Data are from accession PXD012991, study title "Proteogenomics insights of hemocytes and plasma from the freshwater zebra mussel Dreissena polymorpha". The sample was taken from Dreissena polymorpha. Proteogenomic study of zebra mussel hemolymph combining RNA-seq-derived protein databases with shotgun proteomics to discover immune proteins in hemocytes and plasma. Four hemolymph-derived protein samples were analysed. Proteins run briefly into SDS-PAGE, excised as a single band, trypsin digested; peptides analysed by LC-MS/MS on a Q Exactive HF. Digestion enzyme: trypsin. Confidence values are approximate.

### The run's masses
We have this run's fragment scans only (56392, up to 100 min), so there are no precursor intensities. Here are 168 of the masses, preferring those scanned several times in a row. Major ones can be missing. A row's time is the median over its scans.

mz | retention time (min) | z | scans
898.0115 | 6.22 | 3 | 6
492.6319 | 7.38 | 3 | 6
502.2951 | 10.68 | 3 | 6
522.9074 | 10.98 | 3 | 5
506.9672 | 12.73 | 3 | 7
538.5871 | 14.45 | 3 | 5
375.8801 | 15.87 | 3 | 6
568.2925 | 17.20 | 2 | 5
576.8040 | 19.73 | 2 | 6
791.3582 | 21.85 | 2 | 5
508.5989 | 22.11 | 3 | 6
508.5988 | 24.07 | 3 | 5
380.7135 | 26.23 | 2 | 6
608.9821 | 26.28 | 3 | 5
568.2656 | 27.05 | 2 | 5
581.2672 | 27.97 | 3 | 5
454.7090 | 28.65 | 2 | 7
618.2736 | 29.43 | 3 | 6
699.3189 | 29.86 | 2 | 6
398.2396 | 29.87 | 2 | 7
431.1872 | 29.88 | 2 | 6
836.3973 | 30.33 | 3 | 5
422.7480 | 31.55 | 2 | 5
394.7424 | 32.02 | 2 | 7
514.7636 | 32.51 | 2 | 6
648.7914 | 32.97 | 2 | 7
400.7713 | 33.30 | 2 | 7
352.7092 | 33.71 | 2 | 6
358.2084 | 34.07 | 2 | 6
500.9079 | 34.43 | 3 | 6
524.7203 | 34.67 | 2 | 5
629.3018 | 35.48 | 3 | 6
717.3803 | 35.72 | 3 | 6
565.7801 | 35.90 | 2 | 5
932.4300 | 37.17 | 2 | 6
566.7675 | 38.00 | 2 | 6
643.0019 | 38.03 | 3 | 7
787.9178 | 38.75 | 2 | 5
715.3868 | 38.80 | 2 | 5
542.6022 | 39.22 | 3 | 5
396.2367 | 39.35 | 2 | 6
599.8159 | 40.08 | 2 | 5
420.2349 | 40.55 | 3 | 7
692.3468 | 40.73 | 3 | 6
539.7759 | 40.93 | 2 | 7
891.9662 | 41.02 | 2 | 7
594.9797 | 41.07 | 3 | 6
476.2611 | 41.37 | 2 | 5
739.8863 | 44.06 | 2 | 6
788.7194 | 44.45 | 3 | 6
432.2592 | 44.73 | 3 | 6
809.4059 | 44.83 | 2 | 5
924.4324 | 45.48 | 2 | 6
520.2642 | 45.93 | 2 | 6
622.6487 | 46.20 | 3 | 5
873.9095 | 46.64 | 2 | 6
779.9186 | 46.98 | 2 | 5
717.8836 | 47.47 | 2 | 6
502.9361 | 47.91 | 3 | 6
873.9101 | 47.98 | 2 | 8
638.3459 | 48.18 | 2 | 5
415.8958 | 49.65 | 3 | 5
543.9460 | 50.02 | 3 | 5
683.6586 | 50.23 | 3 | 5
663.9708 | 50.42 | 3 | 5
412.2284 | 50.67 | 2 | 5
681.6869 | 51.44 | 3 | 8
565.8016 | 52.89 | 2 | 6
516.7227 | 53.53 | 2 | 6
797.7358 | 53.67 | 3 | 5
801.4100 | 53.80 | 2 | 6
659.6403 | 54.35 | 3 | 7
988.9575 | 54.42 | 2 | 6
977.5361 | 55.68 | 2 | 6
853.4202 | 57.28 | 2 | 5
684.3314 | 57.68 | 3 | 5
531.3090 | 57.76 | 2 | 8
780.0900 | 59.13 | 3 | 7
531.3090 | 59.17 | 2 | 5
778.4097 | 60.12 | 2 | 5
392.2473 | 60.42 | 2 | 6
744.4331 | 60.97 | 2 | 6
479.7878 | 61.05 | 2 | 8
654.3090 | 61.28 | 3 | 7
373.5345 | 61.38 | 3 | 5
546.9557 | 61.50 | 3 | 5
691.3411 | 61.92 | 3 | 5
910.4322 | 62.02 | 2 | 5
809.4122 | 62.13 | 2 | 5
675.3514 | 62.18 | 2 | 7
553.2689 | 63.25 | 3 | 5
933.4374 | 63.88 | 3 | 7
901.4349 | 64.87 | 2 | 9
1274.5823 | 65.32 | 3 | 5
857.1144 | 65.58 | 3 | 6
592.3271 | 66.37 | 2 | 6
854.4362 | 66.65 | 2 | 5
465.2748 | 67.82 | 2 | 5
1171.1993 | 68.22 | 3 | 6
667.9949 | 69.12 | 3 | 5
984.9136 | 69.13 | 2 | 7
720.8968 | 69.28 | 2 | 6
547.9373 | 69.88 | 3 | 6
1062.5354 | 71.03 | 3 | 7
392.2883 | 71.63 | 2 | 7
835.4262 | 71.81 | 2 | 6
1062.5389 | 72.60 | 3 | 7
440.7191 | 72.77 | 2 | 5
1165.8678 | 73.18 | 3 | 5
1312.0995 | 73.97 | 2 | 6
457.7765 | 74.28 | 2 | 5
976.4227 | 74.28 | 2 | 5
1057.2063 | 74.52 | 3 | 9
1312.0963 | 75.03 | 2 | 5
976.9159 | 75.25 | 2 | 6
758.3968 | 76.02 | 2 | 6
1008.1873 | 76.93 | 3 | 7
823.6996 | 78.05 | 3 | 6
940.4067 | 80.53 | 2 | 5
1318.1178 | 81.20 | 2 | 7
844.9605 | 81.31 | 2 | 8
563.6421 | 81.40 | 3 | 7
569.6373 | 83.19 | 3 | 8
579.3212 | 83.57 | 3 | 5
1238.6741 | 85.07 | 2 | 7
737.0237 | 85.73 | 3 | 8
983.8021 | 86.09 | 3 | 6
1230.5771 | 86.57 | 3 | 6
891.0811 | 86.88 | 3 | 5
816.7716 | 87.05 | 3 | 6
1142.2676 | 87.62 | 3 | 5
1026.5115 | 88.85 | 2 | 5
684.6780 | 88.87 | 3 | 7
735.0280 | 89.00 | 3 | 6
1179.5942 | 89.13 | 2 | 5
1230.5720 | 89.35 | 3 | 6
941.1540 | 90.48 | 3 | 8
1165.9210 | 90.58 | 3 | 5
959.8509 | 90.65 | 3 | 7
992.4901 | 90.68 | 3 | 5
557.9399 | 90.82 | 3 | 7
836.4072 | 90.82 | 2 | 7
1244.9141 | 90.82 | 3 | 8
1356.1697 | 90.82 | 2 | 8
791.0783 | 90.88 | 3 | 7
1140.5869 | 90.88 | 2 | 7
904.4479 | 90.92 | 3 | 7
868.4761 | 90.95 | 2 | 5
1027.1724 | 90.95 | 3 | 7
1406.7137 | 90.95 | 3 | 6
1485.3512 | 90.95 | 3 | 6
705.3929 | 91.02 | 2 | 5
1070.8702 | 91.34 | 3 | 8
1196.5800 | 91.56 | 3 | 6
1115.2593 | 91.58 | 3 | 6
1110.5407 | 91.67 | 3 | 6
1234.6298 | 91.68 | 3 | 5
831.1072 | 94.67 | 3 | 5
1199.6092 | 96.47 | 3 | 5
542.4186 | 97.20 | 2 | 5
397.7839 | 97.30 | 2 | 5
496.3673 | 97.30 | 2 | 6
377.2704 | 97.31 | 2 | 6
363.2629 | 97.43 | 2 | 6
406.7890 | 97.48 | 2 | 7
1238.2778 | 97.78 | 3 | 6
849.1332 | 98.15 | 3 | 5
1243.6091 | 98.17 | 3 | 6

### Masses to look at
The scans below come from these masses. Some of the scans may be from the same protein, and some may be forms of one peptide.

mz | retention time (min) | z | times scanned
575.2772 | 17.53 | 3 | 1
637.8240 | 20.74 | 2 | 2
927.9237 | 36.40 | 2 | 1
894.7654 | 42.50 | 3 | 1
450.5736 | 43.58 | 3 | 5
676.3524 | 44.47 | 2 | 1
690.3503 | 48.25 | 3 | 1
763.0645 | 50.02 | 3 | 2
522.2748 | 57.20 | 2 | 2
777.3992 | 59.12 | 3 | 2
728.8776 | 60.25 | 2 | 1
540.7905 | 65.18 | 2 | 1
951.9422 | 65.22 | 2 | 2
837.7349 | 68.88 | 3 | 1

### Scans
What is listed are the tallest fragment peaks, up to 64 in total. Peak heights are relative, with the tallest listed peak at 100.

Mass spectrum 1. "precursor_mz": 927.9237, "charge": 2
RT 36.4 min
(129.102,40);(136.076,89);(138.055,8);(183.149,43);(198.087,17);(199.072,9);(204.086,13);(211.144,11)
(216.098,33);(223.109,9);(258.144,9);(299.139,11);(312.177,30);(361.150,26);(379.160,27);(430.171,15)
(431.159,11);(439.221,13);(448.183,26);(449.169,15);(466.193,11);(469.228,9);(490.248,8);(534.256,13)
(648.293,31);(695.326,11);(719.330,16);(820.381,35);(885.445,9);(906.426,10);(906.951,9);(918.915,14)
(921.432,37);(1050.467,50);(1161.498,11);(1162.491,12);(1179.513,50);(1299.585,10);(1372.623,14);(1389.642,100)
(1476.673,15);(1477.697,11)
Best hit: QSYSPIEETTANNGSEK
Assignment confidence: 0.99
Peak identities:
mz,ion
1389.642,y13
136.076,Imm-Y
1050.467,y10
1179.513,y11
183.149,internal PI-28
129.102,y1-18
921.432,y9
820.381,y8
216.098,b2
648.293,y6
379.160,b3
448.183,b4-18
361.150,b3-18
198.087,b2-18
719.330,y7
449.169,b4-17
1476.673,y14
1372.623,y13-17
918.915,precursor-18(2+)
534.256,y5
1162.491,y11-17
466.193,b4
1161.498,y11-18
695.326,y13(2+)
211.144,internal PI
199.072,b2-17
258.144,y2-18
469.228,internal PIEE

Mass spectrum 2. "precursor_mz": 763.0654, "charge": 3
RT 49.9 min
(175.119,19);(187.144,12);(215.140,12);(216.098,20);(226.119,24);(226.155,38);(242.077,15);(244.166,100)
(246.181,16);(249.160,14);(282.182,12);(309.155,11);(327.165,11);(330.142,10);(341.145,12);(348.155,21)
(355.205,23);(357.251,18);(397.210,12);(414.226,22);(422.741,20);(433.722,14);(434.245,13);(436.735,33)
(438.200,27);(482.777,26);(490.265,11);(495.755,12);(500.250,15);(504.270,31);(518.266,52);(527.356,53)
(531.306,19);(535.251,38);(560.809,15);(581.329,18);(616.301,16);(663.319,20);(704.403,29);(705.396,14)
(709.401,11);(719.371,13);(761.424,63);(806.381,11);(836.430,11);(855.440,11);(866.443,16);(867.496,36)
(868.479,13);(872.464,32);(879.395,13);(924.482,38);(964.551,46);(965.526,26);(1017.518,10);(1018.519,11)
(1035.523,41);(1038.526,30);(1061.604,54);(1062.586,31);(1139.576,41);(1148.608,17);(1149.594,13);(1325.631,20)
Best hit: KTITHQYYITNYGPSYLPK
Assignment confidence: 0.99
Peak identities:
mz,ion
244.166,y2
761.424,y7
518.266,b8(2+)
1035.523,b8
1139.576,y10
226.155,y2-18
924.482,y8
436.735,b7(2+)
872.464,b7
1038.526,y9
704.403,y6
355.205,b6(2+)
348.155,internal PSY
357.251,y3
1148.608,b9
1018.519,b8-18 iso1
709.401,b6
855.440,b7-17
1017.518,b8-18

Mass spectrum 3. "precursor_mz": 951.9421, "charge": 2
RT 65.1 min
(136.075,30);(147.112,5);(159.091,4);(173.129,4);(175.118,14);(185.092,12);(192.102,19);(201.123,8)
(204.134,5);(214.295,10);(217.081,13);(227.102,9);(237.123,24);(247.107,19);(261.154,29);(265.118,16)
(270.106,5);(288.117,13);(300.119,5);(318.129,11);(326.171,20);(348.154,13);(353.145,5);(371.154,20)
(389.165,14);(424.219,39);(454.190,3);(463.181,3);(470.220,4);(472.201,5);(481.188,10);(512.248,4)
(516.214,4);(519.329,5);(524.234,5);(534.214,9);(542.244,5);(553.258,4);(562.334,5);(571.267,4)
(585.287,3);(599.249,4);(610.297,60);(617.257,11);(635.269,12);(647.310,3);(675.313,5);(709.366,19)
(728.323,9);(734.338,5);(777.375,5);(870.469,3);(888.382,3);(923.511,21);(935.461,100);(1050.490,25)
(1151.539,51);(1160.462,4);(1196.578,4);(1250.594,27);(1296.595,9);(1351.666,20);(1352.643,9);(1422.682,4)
Best hit: YTTN[Deamidated]ATVTDPEVWYGGK
Assignment confidence: 0.99
Peak identities:
mz,ion
935.461,y8
610.297,y5
1151.539,y10
424.219,y4
136.075,Imm-Y
261.154,y3
1250.594,y11
1050.490,y9
237.123,a2
1351.666,y12
326.171,internal PEV
709.366,y6
247.107,b2-18
265.118,b2
389.165,internal TTN[Deamidated]A
288.117,internal TN[Deamidated]A
348.154,b3-18
217.081,internal TN[Deamidated]
635.269,b6-18
318.129,internal TTN[Deamidated]
481.188,b4
534.214,b5-18
227.102,internal PE
201.123,internal TV
147.112,y1
300.119,internal TTN[Deamidated]-18
270.106,internal TN[Deamidated]A-18
675.313,internal PEVWY
204.134,y2
734.338,b7-18
159.091,Imm-W
1422.682,y13
512.248,internal PEVW
173.129,internal TV-28
463.181,b4-18

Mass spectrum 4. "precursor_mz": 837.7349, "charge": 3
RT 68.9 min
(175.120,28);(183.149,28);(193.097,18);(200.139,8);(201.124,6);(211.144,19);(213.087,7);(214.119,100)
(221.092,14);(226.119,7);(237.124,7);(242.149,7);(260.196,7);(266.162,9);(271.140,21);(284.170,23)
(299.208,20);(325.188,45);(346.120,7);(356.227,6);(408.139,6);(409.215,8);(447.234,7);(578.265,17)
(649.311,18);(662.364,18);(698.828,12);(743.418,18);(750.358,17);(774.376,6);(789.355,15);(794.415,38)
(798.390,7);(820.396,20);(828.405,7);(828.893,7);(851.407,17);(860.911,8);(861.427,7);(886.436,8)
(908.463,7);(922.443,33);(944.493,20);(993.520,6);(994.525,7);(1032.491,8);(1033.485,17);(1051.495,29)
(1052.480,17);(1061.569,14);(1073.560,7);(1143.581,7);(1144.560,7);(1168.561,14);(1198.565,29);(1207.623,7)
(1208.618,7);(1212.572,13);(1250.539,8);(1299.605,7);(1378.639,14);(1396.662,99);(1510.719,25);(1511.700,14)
Best hit: AAAIGYEDPINPTFEATTAMYHK
Assignment confidence: 0.99
Peak identities:
mz,ion
214.119,b3
1396.662,y12
325.188,internal PIN
922.443,y8
1051.495,y9
1198.565,y10
183.149,internal PI-28
1510.719,y13
284.170,y2
211.144,internal PI
193.097,internal GY-28
649.311,y5
1033.485,y9-18
851.407,y7
750.358,y6
578.265,y4
221.092,internal GY
1378.639,y12-18
1212.572,b12
698.828,y12(2+)
266.162,y2-18
860.911,y15(2+)
1299.605,y11
447.234,y3
242.149,internal AIG
213.087,internal DP
408.139,internal YED

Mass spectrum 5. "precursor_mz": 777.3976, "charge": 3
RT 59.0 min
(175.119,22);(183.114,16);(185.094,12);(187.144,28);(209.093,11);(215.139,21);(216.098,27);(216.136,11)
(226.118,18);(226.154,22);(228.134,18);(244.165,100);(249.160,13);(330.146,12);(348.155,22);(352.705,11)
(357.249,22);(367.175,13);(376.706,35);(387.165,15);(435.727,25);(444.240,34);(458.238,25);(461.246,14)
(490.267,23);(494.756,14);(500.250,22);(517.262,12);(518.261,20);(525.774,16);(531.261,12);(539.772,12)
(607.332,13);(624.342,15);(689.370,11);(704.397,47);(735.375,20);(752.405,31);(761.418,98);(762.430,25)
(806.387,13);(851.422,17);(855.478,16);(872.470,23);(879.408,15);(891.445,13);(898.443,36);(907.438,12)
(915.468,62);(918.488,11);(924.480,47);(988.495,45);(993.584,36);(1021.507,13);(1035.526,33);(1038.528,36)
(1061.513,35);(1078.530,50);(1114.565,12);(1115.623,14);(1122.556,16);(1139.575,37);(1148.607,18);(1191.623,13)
Relative to scan 2, this peptide measures about 43.00 Da heavier. The peaks in common include scan 2's y2, y3, y6, y7, y8, y9 and y10. Moved by the same mass, divided by the ion's charge: scan 2's b6 to 752.405, b6(2+) to 376.706, b7 to 915.468, b7(2+) to 458.238, b8 to 1078.530.
Best hit: K[Carbamyl]TITHQYYITNYGPSYLPK
Assignment confidence: 0.80
Also possible: [Carbamyl]-KTITHQYYITNYGPSYLPK (0.10)
Peak identities, taking the likeliest candidate:
mz,ion
244.165,y2
761.418,y7
915.468,b7
1078.530,b8
924.480,y8
704.397,y6
1139.575,y10
898.443,b7-17
1038.528,y9
376.706,b6(2+)
1061.513,b8-17
752.405,b6
187.144,internal TI-28
216.098,internal TN
458.238,b7(2+)
348.155,internal PSY
357.249,y3
226.154,y2-18
215.139,internal TI
735.375,b6-17
1122.556,y10-17
624.342,b5
1191.623,b9
1021.507,y9-17
185.094,internal PS
539.772,b8(2+)
531.261,b8-17(2+)
330.146,internal PSY-18
352.705,y6(2+)

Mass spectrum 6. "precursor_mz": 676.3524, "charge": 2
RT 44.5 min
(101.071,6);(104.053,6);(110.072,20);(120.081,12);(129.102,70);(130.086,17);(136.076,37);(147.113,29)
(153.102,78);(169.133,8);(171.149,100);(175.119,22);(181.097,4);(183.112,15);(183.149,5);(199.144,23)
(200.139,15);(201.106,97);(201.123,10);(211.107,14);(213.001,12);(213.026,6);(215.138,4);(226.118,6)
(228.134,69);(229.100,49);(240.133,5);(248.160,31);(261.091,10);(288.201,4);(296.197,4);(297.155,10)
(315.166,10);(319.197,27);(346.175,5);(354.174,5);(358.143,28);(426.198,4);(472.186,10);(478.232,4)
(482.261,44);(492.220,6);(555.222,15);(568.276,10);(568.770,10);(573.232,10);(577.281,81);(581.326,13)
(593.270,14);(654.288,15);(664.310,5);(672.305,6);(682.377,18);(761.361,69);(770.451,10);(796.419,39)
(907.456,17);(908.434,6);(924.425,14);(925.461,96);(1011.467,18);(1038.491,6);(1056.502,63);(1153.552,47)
Best hit: VVPMENTVYATK
Assignment confidence: 0.99
Peak identities:
mz,ion
171.149,a2
201.106,internal PM-28
925.461,y8
577.281,y10(2+)
129.102,y1-18
1056.502,y9
229.100,internal PM
1153.552,y10
482.261,y4
796.419,y7
136.076,Imm-Y
248.160,y2
147.113,y1
358.143,internal PME
319.197,y3
199.144,b2
682.377,y6
130.086,y1-17
907.456,y8-18
183.112,internal TV-18
581.326,y5
568.276,y10-18(2+)
297.155,internal NTV-18
315.166,internal NTV
472.186,internal PMEN
568.770,y10-17(2+)
573.232,internal PMENT
201.123,internal TV
261.091,internal ME
672.305,internal PMENTV
908.434,y8-17
1038.491,y9-18
104.053,Imm-M
296.197,b3
478.232,internal NTVY
Further peaks fit a co-eluting peptide: LNISYPATGC[Carbamidomethyl]QK (2+, m/z 676.34): b2 228.134, y4 492.220, y5 593.270, y6 664.310, y7 761.361, y8 924.425

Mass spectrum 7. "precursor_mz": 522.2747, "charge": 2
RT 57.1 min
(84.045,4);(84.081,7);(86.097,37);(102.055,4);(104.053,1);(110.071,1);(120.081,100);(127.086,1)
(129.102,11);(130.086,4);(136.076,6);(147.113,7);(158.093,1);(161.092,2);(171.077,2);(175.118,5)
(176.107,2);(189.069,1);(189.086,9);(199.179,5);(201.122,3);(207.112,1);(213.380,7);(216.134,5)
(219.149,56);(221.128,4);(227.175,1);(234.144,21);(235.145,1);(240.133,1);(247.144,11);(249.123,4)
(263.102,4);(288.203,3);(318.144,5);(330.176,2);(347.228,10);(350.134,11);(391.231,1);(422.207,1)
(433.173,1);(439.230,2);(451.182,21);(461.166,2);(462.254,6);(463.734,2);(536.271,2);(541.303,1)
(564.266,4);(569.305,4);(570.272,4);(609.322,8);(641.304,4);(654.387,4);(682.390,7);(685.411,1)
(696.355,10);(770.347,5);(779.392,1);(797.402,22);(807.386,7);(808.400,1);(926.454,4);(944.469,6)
Best hit: VFTSFDISK
Assignment confidence: 0.99
Peak identities:
mz,ion
120.081,Imm-F
219.149,a2
86.097,Imm-L/I
797.402,y7
234.144,y2
451.182,internal TSFD
247.144,b2
350.134,internal SFD
129.102,y1-18
696.355,y6
347.228,y3
189.086,internal TS
609.322,y5
147.113,y1
84.081,Imm-K-17
462.254,y4
944.469,y8
216.134,y2-18
130.086,y1-17
263.102,internal FD
221.128,internal FT-28
926.454,y8-18
249.123,internal FT
201.122,internal IS
171.077,internal TS-18
463.734,y8-18(2+)
161.092,internal TS-28
779.392,y7-18

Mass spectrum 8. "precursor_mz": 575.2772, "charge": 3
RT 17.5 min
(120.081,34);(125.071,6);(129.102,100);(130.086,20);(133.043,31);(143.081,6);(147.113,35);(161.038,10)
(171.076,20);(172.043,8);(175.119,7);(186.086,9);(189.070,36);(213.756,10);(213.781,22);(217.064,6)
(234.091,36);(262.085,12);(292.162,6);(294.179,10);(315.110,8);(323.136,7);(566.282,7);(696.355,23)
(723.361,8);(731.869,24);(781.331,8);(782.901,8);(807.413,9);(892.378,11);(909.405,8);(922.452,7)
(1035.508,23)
Best hit: C[Carbamidomethyl]TANNKLDRNENFK
Assignment confidence: 0.99
Peak identities:
mz,ion
129.102,y1-18
234.091,a2
147.113,y1
120.081,Imm-F
133.043,a1
731.869,y12(2+)
696.355,y11(2+)
1035.508,y8
130.086,y1-17
262.085,b2
294.179,y2
807.413,y6
186.086,internal AN
723.361,y12-17(2+)
315.110,b3-18
922.452,y7

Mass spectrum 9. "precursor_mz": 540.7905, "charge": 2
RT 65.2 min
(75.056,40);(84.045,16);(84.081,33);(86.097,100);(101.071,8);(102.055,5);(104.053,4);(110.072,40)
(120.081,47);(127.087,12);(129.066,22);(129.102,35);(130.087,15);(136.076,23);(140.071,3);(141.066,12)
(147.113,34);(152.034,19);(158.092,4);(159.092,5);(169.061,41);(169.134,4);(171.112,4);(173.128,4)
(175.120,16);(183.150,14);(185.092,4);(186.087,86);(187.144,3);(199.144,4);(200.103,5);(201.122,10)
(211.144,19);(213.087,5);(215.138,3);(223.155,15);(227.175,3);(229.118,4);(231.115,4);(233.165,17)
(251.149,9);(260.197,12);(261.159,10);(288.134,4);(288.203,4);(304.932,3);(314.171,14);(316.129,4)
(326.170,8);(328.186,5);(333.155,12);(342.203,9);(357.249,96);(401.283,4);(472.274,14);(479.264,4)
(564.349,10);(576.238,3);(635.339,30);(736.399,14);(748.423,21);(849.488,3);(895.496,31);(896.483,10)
Best hit: GQFLYDPLK
Assignment confidence: 0.99
Peak identities:
mz,ion
86.097,Imm-L/I
357.249,y3
186.087,b2
120.081,Imm-F
169.061,b2-17
129.102,y1-18
147.113,y1
84.081,Imm-K-17
895.496,y7
635.339,y5
136.076,Imm-Y
748.423,y6
211.144,internal PL
233.165,internal FL-28
84.045,Imm-Q-17
130.087,y1-17
183.150,internal PL-28
472.274,y4
333.155,b3
260.197,y2
261.159,internal FL
101.071,Imm-Q
326.170,internal DPL
213.087,internal DP
158.092,a2
316.129,b3-17
185.092,internal DP-28

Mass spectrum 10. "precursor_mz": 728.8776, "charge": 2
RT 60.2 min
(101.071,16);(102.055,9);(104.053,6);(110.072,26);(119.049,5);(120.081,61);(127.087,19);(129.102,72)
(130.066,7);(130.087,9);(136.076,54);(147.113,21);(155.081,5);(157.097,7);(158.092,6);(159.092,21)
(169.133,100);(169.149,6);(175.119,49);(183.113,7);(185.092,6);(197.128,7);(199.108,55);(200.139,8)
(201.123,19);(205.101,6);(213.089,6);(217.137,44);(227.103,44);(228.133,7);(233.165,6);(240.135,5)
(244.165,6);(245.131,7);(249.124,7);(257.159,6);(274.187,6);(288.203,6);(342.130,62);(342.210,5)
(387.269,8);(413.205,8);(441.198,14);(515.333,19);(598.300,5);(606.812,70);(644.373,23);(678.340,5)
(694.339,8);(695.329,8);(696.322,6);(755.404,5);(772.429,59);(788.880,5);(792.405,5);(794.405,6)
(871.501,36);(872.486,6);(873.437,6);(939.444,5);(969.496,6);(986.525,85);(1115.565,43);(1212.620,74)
Best hit: LMPEDVQEQLVR
Assignment confidence: 0.99
Peak identities:
mz,ion
986.525,y8
1212.620,y10
606.812,y10(2+)
342.130,internal PED
772.429,y6
199.108,internal PE-28
175.119,y1
227.103,internal PE
217.137,a2
1115.565,y9
871.501,y7
644.373,y5
515.333,y4
101.071,Imm-Q
441.198,internal PEDV
102.055,Imm-E
200.139,internal VQ-28
387.269,y3
228.133,internal VQ
245.131,b2
104.053,Imm-M
274.187,y2
969.496,y8-17
257.159,y2-17
158.092,y1-17
755.404,y6-17
598.300,y10-17(2+)

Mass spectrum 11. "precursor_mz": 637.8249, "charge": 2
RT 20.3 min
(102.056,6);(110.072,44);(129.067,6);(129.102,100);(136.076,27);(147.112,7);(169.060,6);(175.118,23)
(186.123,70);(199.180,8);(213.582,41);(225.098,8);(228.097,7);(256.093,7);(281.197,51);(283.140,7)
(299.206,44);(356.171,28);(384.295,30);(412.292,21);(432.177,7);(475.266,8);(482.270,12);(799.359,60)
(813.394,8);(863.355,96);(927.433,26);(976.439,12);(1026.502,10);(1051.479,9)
Best hit: GKLIPENDM[Oxidation]NK
Assignment confidence: 0.90
Peak identities:
mz,ion
129.102,y1-18
863.355,y7
186.123,b2
799.359,y7-64
281.197,b3-18
299.206,b3
384.295,a4
412.292,b4
976.439,y8
432.177,y7(2+)
147.112,y1
102.056,Imm-E

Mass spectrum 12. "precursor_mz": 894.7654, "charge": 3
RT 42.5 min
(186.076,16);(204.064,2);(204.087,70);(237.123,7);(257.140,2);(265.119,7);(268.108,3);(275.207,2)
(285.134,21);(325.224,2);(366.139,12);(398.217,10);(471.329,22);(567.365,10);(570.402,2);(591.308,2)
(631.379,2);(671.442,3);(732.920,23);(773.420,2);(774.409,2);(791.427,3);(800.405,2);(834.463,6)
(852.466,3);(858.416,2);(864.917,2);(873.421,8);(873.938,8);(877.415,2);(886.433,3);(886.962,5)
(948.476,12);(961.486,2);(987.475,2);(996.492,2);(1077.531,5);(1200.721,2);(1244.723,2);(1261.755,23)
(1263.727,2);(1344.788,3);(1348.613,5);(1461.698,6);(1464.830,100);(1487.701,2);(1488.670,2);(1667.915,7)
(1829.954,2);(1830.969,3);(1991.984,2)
Best hit: TYVNITVPVKK carrying about 1420 Da of N-glycan of unsettled composition, taking the precursor as the M+1 isotope peak
Assignment confidence: 0.90
Peak identities:
mz,ion
1464.830,Y1
204.087,HexNAc oxonium
1261.755,Y0
732.920,Y1(2+)
471.329,y4
186.076,HexNAc-H2O oxonium
366.139,HexHexNAc oxonium
265.119,b2
237.123,a2
1667.915,Y2
834.463,Y2(2+)
1077.531,Y5(2+)
791.427,b7
1830.969,Y3 iso1
671.442,y6
591.308,b5
1991.984,Y4
631.379,Y0(2+)
773.420,b7-18
996.492,Y4(2+)
1829.954,Y3
774.409,b7-17
570.402,y5
275.207,y2
325.224,internal PVK

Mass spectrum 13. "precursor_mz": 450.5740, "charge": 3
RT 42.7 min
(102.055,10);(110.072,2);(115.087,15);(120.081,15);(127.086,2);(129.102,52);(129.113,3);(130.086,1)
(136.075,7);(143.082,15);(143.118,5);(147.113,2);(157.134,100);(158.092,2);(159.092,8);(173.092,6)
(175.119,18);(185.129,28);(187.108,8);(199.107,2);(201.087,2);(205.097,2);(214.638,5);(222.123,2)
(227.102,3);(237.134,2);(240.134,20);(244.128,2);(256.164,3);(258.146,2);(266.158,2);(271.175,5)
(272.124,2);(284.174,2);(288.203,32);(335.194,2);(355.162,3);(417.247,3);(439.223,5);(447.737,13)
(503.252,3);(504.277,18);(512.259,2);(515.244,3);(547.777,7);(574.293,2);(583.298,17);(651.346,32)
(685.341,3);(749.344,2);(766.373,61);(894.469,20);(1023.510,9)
Best hit: ALAAEKDFSEIR
Assignment confidence: 0.99
Peak identities:
mz,ion
157.134,a2
766.373,y6
651.346,y5
288.203,y2
185.129,b2
240.134,internal EK-18
894.469,y7
504.277,y4
175.119,y1
583.298,y10(2+)
143.082,internal AA
115.087,internal AA-28
120.081,Imm-F
447.737,y7(2+)
102.055,Imm-E
1023.510,y8
547.777,y9(2+)
173.092,internal AE-28
271.175,y2-17
439.223,y7-17(2+)
417.247,y3
129.113,Imm-R
256.164,b3
503.252,y8-18(2+)
158.092,y1-17
244.128,y4-17(2+)
512.259,y8(2+)
272.124,internal AAE
749.344,y6-17
258.146,internal EK
574.293,y10-18(2+)
201.087,internal AE

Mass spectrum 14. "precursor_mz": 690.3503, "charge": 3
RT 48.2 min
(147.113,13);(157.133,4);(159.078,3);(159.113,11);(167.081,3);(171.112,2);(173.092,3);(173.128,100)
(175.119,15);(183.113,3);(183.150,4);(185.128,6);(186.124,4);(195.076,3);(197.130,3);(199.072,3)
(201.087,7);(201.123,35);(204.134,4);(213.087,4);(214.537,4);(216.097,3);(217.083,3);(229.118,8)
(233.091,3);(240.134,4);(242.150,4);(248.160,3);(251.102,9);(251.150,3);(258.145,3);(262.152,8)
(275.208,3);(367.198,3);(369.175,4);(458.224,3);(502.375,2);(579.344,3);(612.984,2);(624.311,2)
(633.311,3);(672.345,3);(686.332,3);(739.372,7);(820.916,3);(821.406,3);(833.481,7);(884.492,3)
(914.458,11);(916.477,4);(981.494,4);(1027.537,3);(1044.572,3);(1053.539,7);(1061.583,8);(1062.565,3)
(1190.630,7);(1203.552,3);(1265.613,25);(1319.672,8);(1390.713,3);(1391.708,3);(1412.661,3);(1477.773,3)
Best hit: SILDYSAEEDLSDEKVKK
Assignment confidence: 0.99
Peak identities:
mz,ion
173.128,a2
201.123,b2
147.113,y1
251.102,internal YS
229.118,internal LD
1061.583,y9
1319.672,y11
201.087,internal AE
739.372,y13(2+)
833.481,y7
1190.630,y10
240.134,internal EK-18
1044.572,y9-17
233.091,internal YS-18
820.916,y14(2+)
275.208,y2
159.078,internal SA
258.145,internal EK
1391.708,y12 iso1
173.092,internal AE-28
1390.713,y12
183.113,b2-18
502.375,y4

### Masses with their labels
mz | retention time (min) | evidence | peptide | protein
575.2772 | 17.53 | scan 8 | C[Carbamidomethyl]TANNKLDRNENFK | Integrin alpha third immunoglobulin-like domain-containing protein (A0A9D3Y2B4)
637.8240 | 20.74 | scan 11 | GKLIPENDM[Oxidation]NK | Integrin alpha third immunoglobulin-like domain-containing protein (A0A9D3Y2B4)
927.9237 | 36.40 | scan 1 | QSYSPIEETTANNGSEK | Integrin alpha third immunoglobulin-like domain-containing protein (A0A9D3Y2B4)
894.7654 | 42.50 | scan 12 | TYVNITVPVKK with an N-glycan of about 1420 Da, composition not settled, taking the precursor as the M+1 isotope peak | Integrin alpha third immunoglobulin-like domain-containing protein (A0A9D3Y2B4)
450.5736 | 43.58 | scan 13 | ALAAEKDFSEIR | Integrin alpha third immunoglobulin-like domain-containing protein (A0A9D3Y2B4)
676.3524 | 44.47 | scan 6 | VVPMENTVYATK | Integrin alpha third immunoglobulin-like domain-containing protein (A0A9D3Y2B4)
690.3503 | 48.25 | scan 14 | SILDYSAEEDLSDEKVKK | Proline dehydrogenase (A0A9D4N3E8)
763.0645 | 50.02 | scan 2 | KTITHQYYITNYGPSYLPK | Integrin alpha third immunoglobulin-like domain-containing protein (A0A9D3Y2B4)
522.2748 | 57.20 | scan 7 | VFTSFDISK | Integrin alpha third immunoglobulin-like domain-containing protein (A0A9D3Y2B4)
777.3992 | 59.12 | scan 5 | K[Carbamyl]TITHQYYITNYGPSYLPK (site uncertain) | Integrin alpha third immunoglobulin-like domain-containing protein (A0A9D3Y2B4)
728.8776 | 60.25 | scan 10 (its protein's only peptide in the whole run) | LMPEDVQEQLVR | E3 UFM1-protein ligase 1-like domain-containing protein (A0A9D4D241) (rests on one peptide)
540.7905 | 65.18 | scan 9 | GQFLYDPLK | Proline dehydrogenase (A0A9D4N3E8)
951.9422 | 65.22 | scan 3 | YTTN[Deamidated]ATVTDPEVWYGGK | Integrin alpha third immunoglobulin-like domain-containing protein (A0A9D3Y2B4)
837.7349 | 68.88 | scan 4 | AAAIGYEDPINPTFEATTAMYHK | Proline dehydrogenase (A0A9D4N3E8)

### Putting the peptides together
- Scans 1, 2, 3, 5, 6, 7, 8, 11, 12 and 13: 9 peptides of Integrin alpha third immunoglobulin-like domain-containing protein (DPMN_191444, A0A9D3Y2B4). These scans cover residues 81-114, 175-204, 311-351 and 426-442 of its 445 residues.
- Scans 4, 9 and 14: 3 peptides of Proline dehydrogenase (DPMN_012428, A0A9D4N3E8). These scans cover residues 144-161, 465-487 and 606-614 of its 623 residues.